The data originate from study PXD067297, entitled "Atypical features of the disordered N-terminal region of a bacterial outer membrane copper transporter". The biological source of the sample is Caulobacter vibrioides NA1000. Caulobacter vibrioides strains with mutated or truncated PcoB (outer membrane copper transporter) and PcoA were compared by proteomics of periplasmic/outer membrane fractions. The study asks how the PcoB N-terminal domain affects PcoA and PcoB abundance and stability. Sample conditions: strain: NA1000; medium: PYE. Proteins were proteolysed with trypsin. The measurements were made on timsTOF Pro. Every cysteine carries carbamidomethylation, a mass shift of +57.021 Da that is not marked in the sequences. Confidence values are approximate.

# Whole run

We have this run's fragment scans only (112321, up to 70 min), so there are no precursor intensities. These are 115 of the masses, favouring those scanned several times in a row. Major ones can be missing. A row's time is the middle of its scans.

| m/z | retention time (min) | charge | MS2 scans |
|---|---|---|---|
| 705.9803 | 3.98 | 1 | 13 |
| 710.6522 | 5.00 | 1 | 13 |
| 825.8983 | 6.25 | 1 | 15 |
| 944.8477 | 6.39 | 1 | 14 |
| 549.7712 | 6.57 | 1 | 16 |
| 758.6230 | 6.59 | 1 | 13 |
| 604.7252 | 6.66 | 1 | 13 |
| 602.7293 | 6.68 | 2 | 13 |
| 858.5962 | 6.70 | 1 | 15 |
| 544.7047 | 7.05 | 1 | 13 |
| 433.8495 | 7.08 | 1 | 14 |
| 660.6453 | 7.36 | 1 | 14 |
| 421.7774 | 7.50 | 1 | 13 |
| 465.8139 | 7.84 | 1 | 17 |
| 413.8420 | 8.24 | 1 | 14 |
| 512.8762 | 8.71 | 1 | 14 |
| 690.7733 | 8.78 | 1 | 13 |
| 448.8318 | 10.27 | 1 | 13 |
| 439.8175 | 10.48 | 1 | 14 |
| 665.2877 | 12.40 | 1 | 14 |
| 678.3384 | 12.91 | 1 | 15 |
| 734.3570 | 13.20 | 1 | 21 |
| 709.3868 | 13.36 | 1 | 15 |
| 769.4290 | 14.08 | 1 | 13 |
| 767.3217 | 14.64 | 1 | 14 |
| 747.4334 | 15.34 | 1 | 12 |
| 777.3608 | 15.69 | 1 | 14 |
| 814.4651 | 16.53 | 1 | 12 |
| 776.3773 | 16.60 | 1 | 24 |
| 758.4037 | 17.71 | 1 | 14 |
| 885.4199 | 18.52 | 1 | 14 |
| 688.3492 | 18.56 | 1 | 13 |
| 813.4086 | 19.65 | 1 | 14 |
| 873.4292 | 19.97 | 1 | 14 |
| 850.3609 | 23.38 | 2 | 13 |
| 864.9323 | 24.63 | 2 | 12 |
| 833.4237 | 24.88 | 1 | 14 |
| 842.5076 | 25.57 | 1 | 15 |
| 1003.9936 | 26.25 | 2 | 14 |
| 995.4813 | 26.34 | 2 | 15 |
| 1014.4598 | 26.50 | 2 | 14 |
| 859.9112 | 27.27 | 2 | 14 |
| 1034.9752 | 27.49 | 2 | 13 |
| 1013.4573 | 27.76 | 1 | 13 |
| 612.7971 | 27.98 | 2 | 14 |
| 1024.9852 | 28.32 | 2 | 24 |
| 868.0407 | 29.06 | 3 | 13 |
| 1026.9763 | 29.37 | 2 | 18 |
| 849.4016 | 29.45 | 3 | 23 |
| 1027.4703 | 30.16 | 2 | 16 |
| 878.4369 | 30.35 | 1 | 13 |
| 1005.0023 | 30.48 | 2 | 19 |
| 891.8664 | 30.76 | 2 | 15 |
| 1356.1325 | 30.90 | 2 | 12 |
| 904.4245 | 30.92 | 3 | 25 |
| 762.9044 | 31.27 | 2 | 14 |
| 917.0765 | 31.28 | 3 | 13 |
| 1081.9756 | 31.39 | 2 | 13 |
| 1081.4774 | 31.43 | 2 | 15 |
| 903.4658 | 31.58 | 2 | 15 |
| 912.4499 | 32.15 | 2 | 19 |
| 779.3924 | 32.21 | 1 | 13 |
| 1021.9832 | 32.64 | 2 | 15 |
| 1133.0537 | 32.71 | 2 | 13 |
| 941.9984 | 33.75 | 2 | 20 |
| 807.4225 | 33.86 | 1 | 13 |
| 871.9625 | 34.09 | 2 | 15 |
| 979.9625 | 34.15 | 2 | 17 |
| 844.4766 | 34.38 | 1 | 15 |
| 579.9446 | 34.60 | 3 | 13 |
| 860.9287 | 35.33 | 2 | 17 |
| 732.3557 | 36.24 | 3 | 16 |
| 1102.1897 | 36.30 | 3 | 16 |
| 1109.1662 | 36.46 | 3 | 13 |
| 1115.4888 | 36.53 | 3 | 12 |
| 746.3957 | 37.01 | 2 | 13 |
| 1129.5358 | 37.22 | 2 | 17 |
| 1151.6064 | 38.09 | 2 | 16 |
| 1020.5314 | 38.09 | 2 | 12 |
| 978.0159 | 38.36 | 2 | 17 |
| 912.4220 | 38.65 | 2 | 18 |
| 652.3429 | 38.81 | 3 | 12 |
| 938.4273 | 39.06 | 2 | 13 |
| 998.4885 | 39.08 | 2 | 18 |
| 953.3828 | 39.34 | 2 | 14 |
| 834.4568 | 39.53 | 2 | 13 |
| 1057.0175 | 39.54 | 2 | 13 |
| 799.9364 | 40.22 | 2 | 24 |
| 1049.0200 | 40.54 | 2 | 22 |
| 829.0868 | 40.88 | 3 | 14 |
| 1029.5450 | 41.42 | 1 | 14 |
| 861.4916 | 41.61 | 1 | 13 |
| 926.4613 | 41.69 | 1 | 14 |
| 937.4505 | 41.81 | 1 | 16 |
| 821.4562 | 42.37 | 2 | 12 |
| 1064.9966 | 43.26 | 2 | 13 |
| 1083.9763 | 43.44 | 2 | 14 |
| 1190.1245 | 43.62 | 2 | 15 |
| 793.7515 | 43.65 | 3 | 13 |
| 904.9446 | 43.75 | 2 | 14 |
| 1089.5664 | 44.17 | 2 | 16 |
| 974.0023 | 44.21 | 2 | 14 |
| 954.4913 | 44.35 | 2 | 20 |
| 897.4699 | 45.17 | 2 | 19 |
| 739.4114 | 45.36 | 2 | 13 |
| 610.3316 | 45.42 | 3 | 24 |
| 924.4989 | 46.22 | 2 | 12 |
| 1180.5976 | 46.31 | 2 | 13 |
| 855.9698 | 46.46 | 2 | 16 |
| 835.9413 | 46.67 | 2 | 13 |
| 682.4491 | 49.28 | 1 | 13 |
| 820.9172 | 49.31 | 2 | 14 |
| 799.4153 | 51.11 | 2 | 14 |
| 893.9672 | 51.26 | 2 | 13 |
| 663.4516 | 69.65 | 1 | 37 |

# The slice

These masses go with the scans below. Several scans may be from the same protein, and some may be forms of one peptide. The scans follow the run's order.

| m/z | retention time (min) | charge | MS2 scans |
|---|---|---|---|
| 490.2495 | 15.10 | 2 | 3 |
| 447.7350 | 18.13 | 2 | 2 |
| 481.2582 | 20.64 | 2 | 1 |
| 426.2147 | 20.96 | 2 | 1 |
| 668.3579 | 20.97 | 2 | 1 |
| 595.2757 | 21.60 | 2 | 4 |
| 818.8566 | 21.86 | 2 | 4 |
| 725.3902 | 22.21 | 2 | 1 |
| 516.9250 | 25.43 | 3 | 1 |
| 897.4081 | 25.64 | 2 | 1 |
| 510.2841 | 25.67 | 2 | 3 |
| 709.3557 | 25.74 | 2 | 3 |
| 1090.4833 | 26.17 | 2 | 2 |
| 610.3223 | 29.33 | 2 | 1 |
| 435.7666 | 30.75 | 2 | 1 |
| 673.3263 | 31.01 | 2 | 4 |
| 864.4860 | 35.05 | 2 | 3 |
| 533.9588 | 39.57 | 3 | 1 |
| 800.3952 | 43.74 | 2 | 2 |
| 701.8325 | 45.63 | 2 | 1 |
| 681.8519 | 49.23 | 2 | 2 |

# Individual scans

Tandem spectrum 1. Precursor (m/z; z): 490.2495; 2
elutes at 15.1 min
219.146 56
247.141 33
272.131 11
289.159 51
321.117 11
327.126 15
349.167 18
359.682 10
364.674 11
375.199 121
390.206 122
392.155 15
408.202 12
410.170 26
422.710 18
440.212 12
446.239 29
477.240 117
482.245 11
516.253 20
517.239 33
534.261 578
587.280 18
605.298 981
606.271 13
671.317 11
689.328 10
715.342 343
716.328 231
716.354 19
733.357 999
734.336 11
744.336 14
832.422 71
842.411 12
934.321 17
Assignment: FVQAGSTGGR
Probability: 99%
Source protein: Histidine--tRNA ligase (hisS, Q9A2P3)
Assigned peaks: 733.357 -> y8; 605.298 -> y7; 534.261 -> y6; 715.342 -> y8-H2O; 716.328 -> y8-NH3; 390.206 -> y4; 375.199 -> b3; 477.240 -> y5; 832.422 -> y9; 219.146 -> a2; 289.159 -> y3; 247.141 -> b2; 517.239 -> y6-NH3; 446.239 -> b4; 516.253 -> y6-H2O; 587.280 -> y7-H2O; 408.202 -> y9-NH3²⁺; 272.131 -> y3-NH3

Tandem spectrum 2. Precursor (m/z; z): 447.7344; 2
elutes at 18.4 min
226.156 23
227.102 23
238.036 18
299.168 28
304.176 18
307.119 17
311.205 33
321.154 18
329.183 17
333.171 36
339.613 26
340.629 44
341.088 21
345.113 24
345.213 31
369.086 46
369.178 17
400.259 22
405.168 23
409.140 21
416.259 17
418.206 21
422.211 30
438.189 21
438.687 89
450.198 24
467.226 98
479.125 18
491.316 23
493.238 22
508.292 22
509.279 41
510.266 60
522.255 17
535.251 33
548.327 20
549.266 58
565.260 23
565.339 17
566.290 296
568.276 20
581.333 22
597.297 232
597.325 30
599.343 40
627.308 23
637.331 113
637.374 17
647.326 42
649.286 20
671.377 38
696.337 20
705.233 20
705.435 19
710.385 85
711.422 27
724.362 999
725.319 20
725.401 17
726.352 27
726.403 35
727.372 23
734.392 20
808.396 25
Assignment: AVSAVYER
Probability: 95%
Source protein: Histidine--tRNA ligase (hisS, Q9A2P3)
Assigned peaks: 724.362 -> y6; 566.290 -> y4; 637.331 -> y5; 467.226 -> y3; 549.266 -> y4-NH3; 450.198 -> y3-NH3; 329.183 -> b4

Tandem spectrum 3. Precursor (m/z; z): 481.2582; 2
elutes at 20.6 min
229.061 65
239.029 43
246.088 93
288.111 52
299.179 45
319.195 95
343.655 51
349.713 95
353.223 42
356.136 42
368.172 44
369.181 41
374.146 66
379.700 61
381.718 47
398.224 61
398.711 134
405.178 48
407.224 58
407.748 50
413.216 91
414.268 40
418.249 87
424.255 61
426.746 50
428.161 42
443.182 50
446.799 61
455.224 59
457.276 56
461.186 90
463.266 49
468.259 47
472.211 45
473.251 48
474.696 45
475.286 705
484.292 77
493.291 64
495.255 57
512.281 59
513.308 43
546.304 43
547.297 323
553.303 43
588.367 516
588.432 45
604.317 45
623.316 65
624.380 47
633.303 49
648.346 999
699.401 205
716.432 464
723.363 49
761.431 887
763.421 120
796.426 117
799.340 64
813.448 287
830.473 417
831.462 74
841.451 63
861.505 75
Assignment: MNQLGVTAK
Probability: 99%
Source protein: D-xylose 1-dehydrogenase (CCNA_03279, A0A0H3CBY5)
Assigned peaks: 475.286 -> y5; 588.367 -> y6; 716.432 -> y7; 830.473 -> y8; 813.448 -> y8-NH3; 699.401 -> y7-NH3; 319.195 -> y3; 349.713 -> y7-H2O²⁺; 246.088 -> b2; 374.146 -> b3; 229.061 -> b2-NH3; 407.224 -> y8-NH3²⁺; 457.276 -> y5-H2O; 356.136 -> b3-H2O

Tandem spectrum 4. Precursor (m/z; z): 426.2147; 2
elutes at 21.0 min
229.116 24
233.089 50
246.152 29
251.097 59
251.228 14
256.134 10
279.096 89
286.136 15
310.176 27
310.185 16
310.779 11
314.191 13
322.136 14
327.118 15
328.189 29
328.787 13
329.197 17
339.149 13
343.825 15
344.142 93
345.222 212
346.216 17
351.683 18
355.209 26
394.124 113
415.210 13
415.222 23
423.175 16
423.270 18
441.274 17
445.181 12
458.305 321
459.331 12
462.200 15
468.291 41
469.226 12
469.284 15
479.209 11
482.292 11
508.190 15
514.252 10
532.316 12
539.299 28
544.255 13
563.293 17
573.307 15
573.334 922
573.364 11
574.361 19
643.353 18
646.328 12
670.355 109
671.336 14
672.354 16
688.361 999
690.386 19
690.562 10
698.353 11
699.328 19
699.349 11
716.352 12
Assignment: YDDLVAR
Probability: 99%
Source protein: Histidine--tRNA ligase (hisS, Q9A2P3)
Assigned peaks: 688.361 -> y6; 573.334 -> y5; 458.305 -> y4; 345.222 -> y3; 394.124 -> b3; 670.355 -> y6-H2O; 344.142 -> int DDL; 279.096 -> b2; 251.097 -> a2; 246.152 -> y2; 229.116 -> int DL; 441.274 -> y4-NH3; 671.336 -> y6-NH3

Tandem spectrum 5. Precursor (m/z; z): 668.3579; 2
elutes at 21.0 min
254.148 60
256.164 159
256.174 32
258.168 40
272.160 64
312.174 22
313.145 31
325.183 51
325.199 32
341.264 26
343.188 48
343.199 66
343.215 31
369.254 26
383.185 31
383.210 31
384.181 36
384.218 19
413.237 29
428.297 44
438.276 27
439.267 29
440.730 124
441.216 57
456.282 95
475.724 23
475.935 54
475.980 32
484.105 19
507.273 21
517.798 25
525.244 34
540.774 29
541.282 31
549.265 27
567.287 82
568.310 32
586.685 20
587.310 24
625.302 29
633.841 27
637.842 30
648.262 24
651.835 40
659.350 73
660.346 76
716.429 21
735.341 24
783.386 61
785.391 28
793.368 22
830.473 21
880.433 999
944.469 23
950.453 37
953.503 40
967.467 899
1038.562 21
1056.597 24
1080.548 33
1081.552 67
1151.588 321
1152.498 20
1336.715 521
Assignment: AIALSPNTNAAHR
Probability: 99%
Source protein: FrnE protein (CCNA_01919, A0A0H3C932)
Assigned peaks: 880.433 -> y8; 967.467 -> y9; 1151.588 -> y11; 256.164 -> b3; 440.730 -> y8²⁺; 456.282 -> b5; 567.287 -> y11-H2O²⁺; 659.350 -> prec-H2O²⁺; 272.160 -> int ALS; 783.386 -> y7; 254.148 -> int ALS-H2O; 953.503 -> b10; 950.453 -> y9-NH3; 1080.548 -> y10; 383.185 -> y7-H2O²⁺; 383.210 -> y3; 540.774 -> y10²⁺; 438.276 -> b5-H2O; 369.254 -> b4; 475.724 -> y9-NH3²⁺; 312.174 -> y2

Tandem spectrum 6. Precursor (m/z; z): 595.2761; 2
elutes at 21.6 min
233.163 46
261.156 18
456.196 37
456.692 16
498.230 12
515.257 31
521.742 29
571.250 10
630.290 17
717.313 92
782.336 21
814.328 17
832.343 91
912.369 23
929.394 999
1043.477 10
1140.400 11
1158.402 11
Assignment: FLPDSDRPNE
Probability: 99%
Source protein: Histidine--tRNA ligase (hisS, Q9A2P3)
Assigned peaks: 929.394 -> y8; 717.313 -> y6; 832.343 -> y7; 233.163 -> a2; 456.196 -> y8-H2O²⁺; 515.257 -> y4; 521.742 -> b9²⁺; 912.369 -> y8-NH3; 261.156 -> b2; 814.328 -> y7-H2O; 630.290 -> y5; 456.692 -> y8-NH3²⁺; 498.230 -> y4-NH3; 571.250 -> int PDSDR

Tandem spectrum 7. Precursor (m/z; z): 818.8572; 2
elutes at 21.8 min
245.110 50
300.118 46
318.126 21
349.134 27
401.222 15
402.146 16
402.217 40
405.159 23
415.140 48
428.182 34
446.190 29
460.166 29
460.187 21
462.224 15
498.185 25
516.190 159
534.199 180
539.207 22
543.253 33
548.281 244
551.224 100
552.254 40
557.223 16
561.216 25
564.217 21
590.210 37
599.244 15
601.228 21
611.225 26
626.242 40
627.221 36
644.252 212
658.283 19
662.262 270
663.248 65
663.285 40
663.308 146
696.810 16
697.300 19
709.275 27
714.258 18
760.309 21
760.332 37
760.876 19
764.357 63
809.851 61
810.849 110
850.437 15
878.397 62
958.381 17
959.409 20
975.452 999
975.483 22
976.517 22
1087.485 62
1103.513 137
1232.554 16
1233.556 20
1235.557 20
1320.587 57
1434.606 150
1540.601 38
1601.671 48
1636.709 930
Assignment: TTDSEQPNTDFRPE
Probability: 99%
Source protein: Histidine--tRNA ligase (hisS, Q9A2P3)
Assigned peaks: 975.452 -> y8; 1636.709 -> prec; 662.262 -> b6; 548.281 -> y4; 644.252 -> b6-H2O; 534.199 -> b5; 516.190 -> b5-H2O; 1434.606 -> y12; 663.308 -> y5; 1103.513 -> y9; 764.357 -> y6; 878.397 -> y7; 809.851 -> prec-H2O²⁺; 245.110 -> y2; 300.118 -> b3-H2O; 552.254 -> y9²⁺; 543.253 -> y9-H2O²⁺; 460.166 -> int DSEQ; 405.159 -> b4; 318.126 -> b3; 1233.556 -> y10 iso1; 696.810 -> b12²⁺; 1232.554 -> y10

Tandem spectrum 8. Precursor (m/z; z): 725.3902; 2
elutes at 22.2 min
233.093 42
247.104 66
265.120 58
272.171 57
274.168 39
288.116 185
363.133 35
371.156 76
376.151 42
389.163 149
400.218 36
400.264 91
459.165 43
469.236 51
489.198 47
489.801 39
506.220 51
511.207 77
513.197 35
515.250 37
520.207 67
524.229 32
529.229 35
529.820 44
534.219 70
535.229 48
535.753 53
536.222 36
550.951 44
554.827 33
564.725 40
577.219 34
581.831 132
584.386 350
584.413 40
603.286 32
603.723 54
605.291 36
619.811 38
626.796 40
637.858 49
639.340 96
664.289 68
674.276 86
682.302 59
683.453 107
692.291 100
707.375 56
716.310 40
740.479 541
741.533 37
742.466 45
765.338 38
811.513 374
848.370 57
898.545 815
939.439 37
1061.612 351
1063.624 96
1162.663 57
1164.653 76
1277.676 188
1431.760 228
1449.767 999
Assignment: TADTYSAGVAIKPR
Probability: 99%
Source protein: TonB-dependent outer membrane receptor (CCNA_01695, A0A0H3C771)
Assigned peaks: 1449.767 -> prec; 898.545 -> y9; 740.479 -> y7; 811.513 -> y8; 1061.612 -> y10; 584.386 -> y5; 1277.676 -> y12; 288.116 -> b3; 389.163 -> b4; 581.831 -> y11²⁺; 683.453 -> y6; 692.291 -> b7-H2O; 639.340 -> y12²⁺; 400.264 -> y3; 371.156 -> b4-H2O; 534.219 -> b5-H2O; 272.171 -> y2; 848.370 -> b9-H2O; 1162.663 -> y11

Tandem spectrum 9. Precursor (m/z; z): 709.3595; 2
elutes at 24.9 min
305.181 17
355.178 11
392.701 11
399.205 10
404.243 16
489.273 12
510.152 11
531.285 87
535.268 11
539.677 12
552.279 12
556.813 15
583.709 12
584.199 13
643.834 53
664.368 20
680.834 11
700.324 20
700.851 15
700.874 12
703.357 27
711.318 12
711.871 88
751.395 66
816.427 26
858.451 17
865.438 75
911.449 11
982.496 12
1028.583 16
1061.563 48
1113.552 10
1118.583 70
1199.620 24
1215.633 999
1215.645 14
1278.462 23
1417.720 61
Assignment: MAPGPVNSPYVASK
Probability: 99%
Source protein: D-xylose 1-dehydrogenase (CCNA_03279, A0A0H3CBY5)
Assigned peaks: 1215.633 -> y12; 531.285 -> y10²⁺; 865.438 -> y8; 1118.583 -> y11; 751.395 -> y7; 1417.720 -> prec; 643.834 -> y13²⁺; 1061.563 -> y10; 664.368 -> y6; 305.181 -> y3; 404.243 -> y4; 700.851 -> prec-NH3²⁺; 552.279 -> int PGPVNS; 535.268 -> b6-H2O; 1113.552 -> b11

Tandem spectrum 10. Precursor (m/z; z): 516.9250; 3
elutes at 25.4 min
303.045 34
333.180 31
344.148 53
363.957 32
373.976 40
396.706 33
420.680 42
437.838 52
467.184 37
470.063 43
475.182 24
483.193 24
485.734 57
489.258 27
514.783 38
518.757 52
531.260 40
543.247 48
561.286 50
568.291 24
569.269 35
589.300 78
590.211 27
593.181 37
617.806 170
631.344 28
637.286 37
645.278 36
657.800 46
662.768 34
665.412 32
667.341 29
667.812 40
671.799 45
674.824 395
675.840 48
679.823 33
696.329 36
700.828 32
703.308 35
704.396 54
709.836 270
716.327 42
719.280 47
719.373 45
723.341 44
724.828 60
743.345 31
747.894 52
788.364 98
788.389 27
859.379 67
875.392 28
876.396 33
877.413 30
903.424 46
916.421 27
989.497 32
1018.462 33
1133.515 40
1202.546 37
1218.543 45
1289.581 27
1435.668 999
Assignment: no reliable match

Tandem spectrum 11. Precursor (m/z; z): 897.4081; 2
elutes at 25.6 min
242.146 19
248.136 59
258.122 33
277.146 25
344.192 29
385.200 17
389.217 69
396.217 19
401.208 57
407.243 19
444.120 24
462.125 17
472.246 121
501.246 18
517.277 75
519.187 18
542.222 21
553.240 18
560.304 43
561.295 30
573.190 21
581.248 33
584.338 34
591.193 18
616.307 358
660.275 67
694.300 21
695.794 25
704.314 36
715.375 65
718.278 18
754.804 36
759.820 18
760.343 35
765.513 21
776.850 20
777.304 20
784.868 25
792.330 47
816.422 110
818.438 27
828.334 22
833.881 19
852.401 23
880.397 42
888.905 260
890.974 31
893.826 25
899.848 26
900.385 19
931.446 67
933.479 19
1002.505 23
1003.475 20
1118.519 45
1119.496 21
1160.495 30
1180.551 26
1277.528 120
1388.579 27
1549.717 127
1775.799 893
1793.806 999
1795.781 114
Assignment: QFIQCDADTVGSARPE
Probability: 99%
Source protein: Histidine--tRNA ligase (hisS, Q9A2P3)
Assigned peaks: 1793.806 -> prec; 616.307 -> y6; 888.905 -> prec-NH3²⁺; 1549.717 -> b14; 472.246 -> y4; 1277.528 -> y12; 816.422 -> y8; 517.277 -> b4; 389.217 -> b3; 660.275 -> b5-NH3; 931.446 -> y9; 715.375 -> y7; 248.136 -> a2; 401.208 -> y3; 792.330 -> b6; 258.122 -> b2-H2O; 1160.495 -> b10-H2O; 1388.579 -> y13-NH3; 694.300 -> y13-H2O²⁺; 462.125 -> int CDAD

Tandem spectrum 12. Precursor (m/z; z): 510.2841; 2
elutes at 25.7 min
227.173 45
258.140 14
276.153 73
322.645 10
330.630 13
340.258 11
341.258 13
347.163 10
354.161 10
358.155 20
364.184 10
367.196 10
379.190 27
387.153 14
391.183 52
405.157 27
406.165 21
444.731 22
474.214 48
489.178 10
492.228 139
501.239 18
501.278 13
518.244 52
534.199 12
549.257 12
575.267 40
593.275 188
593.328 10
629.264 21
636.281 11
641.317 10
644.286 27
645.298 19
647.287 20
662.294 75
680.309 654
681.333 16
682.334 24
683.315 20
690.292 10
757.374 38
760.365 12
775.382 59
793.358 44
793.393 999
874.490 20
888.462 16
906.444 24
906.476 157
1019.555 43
Assignment: LLLSTTDEK
Probability: 99%
Source protein: Histidine--tRNA ligase (hisS, Q9A2P3)
Assigned peaks: 793.393 -> y7; 680.309 -> y6; 593.275 -> y5; 906.476 -> y8; 492.228 -> y4; 662.294 -> y6-H2O; 276.153 -> y2; 775.382 -> y7-H2O; 391.183 -> y3; 474.214 -> y4-H2O; 227.173 -> b2; 1019.555 -> prec; 575.267 -> y5-H2O; 444.731 -> y8-H2O²⁺; 888.462 -> y8-H2O; 501.278 -> prec-H2O²⁺; 340.258 -> b3

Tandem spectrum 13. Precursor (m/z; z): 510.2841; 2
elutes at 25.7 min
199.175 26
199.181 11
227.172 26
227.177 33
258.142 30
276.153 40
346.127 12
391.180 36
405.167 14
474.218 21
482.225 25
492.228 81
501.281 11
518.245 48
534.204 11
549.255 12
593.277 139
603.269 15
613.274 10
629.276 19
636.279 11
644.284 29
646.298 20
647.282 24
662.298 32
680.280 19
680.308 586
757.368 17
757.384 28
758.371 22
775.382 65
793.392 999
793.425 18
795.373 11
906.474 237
Same precursor as scan 12 and at about the same time. Shared peaks include scan 12's b2, y2, y3, y4, y5, y6, y7 and y8.
Assignment: LLLSTTDEK
Probability: 99%
Source protein: Histidine--tRNA ligase (hisS, Q9A2P3)
Assigned peaks: 793.392 -> y7; 680.308 -> y6; 906.474 -> y8; 593.277 -> y5; 492.228 -> y4; 775.382 -> y7-H2O; 276.153 -> y2; 391.180 -> y3; 227.177 -> b2; 662.298 -> y6-H2O; 258.142 -> y2-H2O; 474.218 -> y4-H2O; 501.281 -> prec-H2O²⁺; 199.181 -> a2

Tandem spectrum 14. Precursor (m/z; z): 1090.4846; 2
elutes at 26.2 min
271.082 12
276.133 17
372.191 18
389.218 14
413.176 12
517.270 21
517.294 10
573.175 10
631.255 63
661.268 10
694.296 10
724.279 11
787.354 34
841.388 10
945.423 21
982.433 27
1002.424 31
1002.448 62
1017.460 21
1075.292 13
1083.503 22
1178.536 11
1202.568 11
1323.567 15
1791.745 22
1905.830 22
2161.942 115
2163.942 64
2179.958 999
Relative to scan 11, the neutral mass is about 386.15 Da heavier. The peaks in common include scan 11's b3 and b4. Shifted by that mass: scan 11's y3 to 787.354 (y7 here), y6 to 1002.448 (y10 here), y8 to 1202.568 (y12 here).
Assignment: QFIQCDADTVGSARPEADAE
Probability: 90%
Source protein: Histidine--tRNA ligase (hisS, Q9A2P3)
Assigned peaks: 2179.958 -> prec; 631.255 -> y6; 1002.448 -> y10; 787.354 -> y7; 1083.503 -> y11-H2O; 1791.745 -> y17; 1017.460 -> y19-H2O²⁺; 945.423 -> y9; 517.270 -> b4; 372.191 -> b3-NH3; 276.133 -> b2; 389.218 -> b3; 1202.568 -> y12

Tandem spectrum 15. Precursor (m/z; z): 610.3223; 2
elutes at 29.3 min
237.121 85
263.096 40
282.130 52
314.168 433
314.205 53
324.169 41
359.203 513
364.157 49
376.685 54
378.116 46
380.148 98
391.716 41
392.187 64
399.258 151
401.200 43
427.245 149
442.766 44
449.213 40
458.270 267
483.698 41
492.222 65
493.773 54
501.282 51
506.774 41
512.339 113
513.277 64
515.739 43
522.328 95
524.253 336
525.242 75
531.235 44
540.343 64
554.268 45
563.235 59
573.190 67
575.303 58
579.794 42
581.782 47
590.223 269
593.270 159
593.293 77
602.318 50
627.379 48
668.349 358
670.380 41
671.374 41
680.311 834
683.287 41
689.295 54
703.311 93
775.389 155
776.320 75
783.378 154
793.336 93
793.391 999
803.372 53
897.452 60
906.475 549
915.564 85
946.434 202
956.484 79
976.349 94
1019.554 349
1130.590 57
Relative to scan 12, this peptide measures about 200.08 Da heavier. Shared peaks include scan 12's y4, y5, y6, y7 and y8. Moved by the same mass: scan 12's b3 to 540.343 (b5 here).
Assignment: AELLLSTTDEK
Probability: 99%
Source protein: Histidine--tRNA ligase (hisS, Q9A2P3)
Assigned peaks: 793.391 -> y7; 680.311 -> y6; 906.475 -> y8; 314.168 -> b3; 1019.554 -> y9; 593.270 -> y5; 775.389 -> y7-H2O; 512.339 -> a5; 522.328 -> b5-H2O; 492.222 -> y4; 540.343 -> b5; 1130.590 -> y10-H2O; 314.205 -> int LLS; 501.282 -> y9-H2O²⁺; 627.379 -> b6

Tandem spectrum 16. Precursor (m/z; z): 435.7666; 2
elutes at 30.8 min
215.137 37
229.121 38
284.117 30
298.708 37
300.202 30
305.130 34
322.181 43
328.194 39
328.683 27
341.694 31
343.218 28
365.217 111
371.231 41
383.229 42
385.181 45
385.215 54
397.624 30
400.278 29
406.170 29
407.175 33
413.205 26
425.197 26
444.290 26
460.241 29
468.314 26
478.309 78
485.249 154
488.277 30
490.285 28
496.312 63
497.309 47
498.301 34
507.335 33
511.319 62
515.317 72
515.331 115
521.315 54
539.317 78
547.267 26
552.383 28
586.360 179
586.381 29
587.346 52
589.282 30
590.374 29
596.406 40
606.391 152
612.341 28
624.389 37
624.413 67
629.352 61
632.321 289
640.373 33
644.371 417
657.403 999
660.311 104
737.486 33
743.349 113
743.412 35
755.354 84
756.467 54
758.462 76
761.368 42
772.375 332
Assignment: RGAAIQVR
Probability: 25%
Also possible: none of these, 75%
Source protein: Urea carboxylase (CCNA_01905, A0A0H3C9E1), if the peptide is right
Assigned peaks: 657.403 -> y6; 586.360 -> y5; 515.331 -> y4; 385.215 -> y3-NH3; 498.301 -> y4-NH3; 640.373 -> y6-NH3

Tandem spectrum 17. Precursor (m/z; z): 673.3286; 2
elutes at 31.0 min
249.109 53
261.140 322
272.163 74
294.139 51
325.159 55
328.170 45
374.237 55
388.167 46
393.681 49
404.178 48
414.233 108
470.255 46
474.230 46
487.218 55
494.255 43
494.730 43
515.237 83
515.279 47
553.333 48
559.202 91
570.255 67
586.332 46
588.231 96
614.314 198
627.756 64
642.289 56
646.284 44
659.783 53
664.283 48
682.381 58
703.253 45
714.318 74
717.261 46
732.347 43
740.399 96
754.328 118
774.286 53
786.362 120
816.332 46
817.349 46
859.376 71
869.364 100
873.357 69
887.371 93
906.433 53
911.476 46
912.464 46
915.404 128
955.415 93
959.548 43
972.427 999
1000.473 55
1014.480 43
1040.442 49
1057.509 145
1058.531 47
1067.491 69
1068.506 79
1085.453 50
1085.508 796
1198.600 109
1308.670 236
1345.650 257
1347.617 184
Assignment: VVAGSAEGDEGLLE
Probability: 99%
Source protein: Histidine--tRNA ligase (hisS, Q9A2P3)
Assigned peaks: 972.427 -> b11; 1085.508 -> b12; 1345.650 -> prec; 614.314 -> b7; 1057.509 -> a12; 915.404 -> b10; 786.362 -> b9; 1198.600 -> b13; 414.233 -> b5; 1067.491 -> b12-H2O; 732.347 -> y7

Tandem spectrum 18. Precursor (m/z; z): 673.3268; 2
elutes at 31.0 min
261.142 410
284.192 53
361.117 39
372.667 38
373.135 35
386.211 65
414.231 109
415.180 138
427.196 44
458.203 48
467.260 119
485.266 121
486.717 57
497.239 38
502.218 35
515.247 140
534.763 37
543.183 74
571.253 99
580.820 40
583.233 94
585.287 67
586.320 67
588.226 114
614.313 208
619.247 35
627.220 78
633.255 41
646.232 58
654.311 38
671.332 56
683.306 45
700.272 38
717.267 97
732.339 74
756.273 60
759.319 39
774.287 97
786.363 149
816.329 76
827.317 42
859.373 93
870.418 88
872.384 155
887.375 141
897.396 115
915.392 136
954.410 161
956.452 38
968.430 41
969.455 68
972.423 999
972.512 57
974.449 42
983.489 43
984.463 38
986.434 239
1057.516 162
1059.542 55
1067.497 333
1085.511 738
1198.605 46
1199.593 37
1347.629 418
Same precursor as scan 17 and at about the same time. The peaks in common include that scan's b5, b7, b9, b10, b11, b12, b13 and y7.
Assignment: VVAGSAEGDEGLLE
Probability: 99%
Source protein: Histidine--tRNA ligase (hisS, Q9A2P3)
Assigned peaks: 972.423 -> b11; 1085.511 -> b12; 261.142 -> y2; 1067.497 -> b12-H2O; 614.313 -> b7; 1057.516 -> a12; 954.410 -> b11-H2O; 786.363 -> b9; 415.180 -> int DEGL; 915.392 -> b10; 485.266 -> b6; 467.260 -> b6-H2O; 897.396 -> b10-H2O; 414.231 -> b5; 732.339 -> y7; 586.320 -> a7; 671.332 -> b8; 1198.605 -> b13; 373.135 -> int AEGD

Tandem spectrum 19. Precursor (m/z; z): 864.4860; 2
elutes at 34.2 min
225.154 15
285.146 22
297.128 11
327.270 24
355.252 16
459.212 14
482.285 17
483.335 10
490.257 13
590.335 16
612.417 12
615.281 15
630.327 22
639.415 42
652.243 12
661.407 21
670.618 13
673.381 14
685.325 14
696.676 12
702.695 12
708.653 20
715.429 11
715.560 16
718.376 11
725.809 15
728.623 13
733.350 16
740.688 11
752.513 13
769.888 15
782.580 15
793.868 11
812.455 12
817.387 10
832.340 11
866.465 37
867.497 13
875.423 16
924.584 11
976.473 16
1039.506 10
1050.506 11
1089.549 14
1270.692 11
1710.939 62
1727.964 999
Assignment: KLLNGLLTAAGADSAGQK
Probability: 90%
Source protein: Histidine--tRNA ligase (hisS, Q9A2P3)
Assigned peaks: 1727.964 -> prec; 639.415 -> b6; 327.270 -> a3; 630.327 -> y14²⁺; 976.473 -> y11; 733.350 -> y8; 875.423 -> y10; 1089.549 -> y12; 490.257 -> y5; 752.513 -> b7; 924.584 -> b9

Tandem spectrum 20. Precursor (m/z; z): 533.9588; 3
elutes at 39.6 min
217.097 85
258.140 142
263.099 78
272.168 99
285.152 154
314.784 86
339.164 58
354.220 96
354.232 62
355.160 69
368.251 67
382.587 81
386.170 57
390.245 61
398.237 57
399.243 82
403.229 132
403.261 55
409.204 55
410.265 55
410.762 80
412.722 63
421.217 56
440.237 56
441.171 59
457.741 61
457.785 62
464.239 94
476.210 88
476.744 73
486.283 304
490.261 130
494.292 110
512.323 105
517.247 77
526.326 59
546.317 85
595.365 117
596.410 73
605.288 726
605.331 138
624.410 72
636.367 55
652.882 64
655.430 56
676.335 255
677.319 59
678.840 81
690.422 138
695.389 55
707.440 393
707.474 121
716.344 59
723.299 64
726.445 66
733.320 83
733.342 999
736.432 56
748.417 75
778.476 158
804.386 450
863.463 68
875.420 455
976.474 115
Against scan 19, this peptide measures about 128.10 Da lighter. Recurring here: that scan's y5, y8, y10 and y11. Shifted by that mass: scan 19's b7 to 624.410 (b6 here).
Assignment: LLNGLLTAAGADSAGQK
Probability: 99%
Source protein: Histidine--tRNA ligase (hisS, Q9A2P3)
Assigned peaks: 733.342 -> y8; 605.288 -> y6; 875.420 -> y10; 804.386 -> y9; 707.440 -> b7-H2O; 676.335 -> y7; 778.476 -> b8-H2O; 258.140 -> y2-NH3; 403.229 -> y4; 490.261 -> y5; 976.474 -> y11; 494.292 -> b5-NH3; 678.840 -> y15-NH3²⁺; 596.410 -> a6; 624.410 -> b6; 398.237 -> b4

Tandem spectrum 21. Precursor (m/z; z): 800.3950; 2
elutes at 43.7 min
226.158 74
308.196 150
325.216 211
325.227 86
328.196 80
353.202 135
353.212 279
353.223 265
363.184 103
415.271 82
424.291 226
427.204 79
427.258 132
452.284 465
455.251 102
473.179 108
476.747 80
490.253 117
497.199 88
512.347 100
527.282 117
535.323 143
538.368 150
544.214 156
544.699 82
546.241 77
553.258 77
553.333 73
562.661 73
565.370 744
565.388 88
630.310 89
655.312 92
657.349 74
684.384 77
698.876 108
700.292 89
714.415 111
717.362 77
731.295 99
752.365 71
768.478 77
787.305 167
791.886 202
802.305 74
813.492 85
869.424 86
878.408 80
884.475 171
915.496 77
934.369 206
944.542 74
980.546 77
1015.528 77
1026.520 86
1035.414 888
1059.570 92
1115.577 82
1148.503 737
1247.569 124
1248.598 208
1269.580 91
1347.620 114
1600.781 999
Assignment: GPVVVITFDQAHMGE
Probability: 99%
Source protein: Histidine--tRNA ligase (hisS, Q9A2P3)
Assigned peaks: 1035.414 -> y9; 565.370 -> b6; 1148.503 -> y10; 452.284 -> b5; 353.223 -> b4; 424.291 -> a5; 934.369 -> y8; 791.886 -> prec-NH3²⁺; 787.305 -> y7; 544.214 -> y5; 1247.569 -> y11; 473.179 -> y4; 813.492 -> b8; 226.158 -> a3

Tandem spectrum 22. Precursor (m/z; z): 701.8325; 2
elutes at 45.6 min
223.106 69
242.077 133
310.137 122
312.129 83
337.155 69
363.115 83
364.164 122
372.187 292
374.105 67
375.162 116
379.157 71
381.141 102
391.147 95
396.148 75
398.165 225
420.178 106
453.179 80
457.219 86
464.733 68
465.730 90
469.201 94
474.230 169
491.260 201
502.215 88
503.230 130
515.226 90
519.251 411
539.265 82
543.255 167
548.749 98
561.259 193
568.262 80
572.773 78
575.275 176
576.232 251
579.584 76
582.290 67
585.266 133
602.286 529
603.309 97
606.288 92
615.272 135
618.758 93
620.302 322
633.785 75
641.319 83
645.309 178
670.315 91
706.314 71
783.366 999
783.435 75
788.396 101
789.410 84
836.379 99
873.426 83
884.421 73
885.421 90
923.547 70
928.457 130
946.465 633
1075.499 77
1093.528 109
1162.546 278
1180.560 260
Assignment: FTGNVTPATGFSFG
Probability: 85%
Also possible: none of these, 15%
Source protein: Histidine--tRNA ligase (hisS, Q9A2P3)
Assigned peaks: 783.366 -> y8; 946.465 -> b10; 602.286 -> b6-H2O; 519.251 -> b5; 620.302 -> b6; 372.187 -> int TGNV; 1162.546 -> b12-H2O; 1180.560 -> b12; 491.260 -> a5; 474.230 -> int PATGF; 615.272 -> y6; 928.457 -> b10-H2O; 310.137 -> y3; 1093.528 -> b11; 788.396 -> b8; 884.421 -> y9; 223.106 -> y2

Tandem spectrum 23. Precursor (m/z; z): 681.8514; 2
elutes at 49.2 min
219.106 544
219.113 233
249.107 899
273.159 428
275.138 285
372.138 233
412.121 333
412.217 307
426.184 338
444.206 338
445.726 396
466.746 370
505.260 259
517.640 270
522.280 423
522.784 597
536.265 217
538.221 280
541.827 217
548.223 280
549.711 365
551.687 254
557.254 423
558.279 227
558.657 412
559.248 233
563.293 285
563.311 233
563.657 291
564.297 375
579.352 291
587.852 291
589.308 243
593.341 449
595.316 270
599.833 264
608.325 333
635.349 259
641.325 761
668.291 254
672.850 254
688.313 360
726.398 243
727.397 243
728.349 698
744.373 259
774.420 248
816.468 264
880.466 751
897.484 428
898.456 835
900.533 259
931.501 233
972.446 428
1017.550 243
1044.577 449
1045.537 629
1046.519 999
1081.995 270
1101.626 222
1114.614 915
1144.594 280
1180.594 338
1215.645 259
Assignment: FAVFGLSHALATE
Probability: 99%
Source protein: D-xylose 1-dehydrogenase (CCNA_03279, A0A0H3CBY5)
Assigned peaks: 1114.614 -> b11; 249.107 -> y2; 898.456 -> y9; 641.325 -> y6; 880.466 -> y9-H2O; 728.349 -> y7; 1045.537 -> y10; 522.280 -> b5; 608.325 -> b12²⁺; 412.217 -> y8-H2O²⁺; 1144.594 -> y11; 635.349 -> b6; 1215.645 -> b12; 672.850 -> prec-H2O²⁺; 219.113 -> b2

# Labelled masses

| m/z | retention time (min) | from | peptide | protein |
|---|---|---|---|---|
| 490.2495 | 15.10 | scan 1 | FVQAGSTGGR | hisS |
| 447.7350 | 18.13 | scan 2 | AVSAVYER | hisS |
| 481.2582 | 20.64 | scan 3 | MNQLGVTAK | D-xylose 1-dehydrogenase (A0A0H3CBY5) |
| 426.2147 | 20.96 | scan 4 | YDDLVAR | hisS |
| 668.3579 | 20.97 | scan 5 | AIALSPNTNAAHR | FrnE protein (A0A0H3C932) |
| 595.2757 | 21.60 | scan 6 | FLPDSDRPNE | hisS |
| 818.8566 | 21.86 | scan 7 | TTDSEQPNTDFRPE | hisS |
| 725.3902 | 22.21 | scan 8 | TADTYSAGVAIKPR | TonB-dependent outer membrane receptor (A0A0H3C771) |
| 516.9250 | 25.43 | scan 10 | unassigned | - |
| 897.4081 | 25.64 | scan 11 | QFIQCDADTVGSARPE | hisS |
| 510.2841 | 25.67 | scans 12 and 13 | LLLSTTDEK | hisS |
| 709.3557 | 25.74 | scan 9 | MAPGPVNSPYVASK | D-xylose 1-dehydrogenase (A0A0H3CBY5) |
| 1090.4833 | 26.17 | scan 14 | QFIQCDADTVGSARPEADAE | hisS |
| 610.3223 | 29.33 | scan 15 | AELLLSTTDEK | hisS |
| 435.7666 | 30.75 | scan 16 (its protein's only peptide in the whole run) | RGAAIQVR (only a guess) | Urea carboxylase (A0A0H3C9E1), if the peptide is right (rests on one peptide) |
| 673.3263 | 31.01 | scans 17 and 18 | VVAGSAEGDEGLLE | hisS |
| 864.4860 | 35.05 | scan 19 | KLLNGLLTAAGADSAGQK | hisS |
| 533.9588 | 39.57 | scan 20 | LLNGLLTAAGADSAGQK | hisS |
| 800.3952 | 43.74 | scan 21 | GPVVVITFDQAHMGE | hisS |
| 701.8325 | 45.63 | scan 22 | FTGNVTPATGFSFG | hisS |
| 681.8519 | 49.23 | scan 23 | FAVFGLSHALATE | D-xylose 1-dehydrogenase (A0A0H3CBY5) |

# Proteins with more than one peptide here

- Scans 1, 2, 4, 6, 7, 11, 12, 13, 14, 15, 17, 18, 19, 20, 21 and 22: 14 peptides of Histidine--tRNA ligase (hisS, Q9A2P3). These scans cover residues 2-15, 39-46, 66-75, 134-153, 180-197, 247-256, 266-279, 317-327, 342-362 and 383-397 of its 495 residues.
- Scans 3, 9 and 23: 3 peptides of D-xylose 1-dehydrogenase (CCNA_03279, A0A0H3CBY5). These scans cover residues 52-60 and 148-174 of its 278 residues.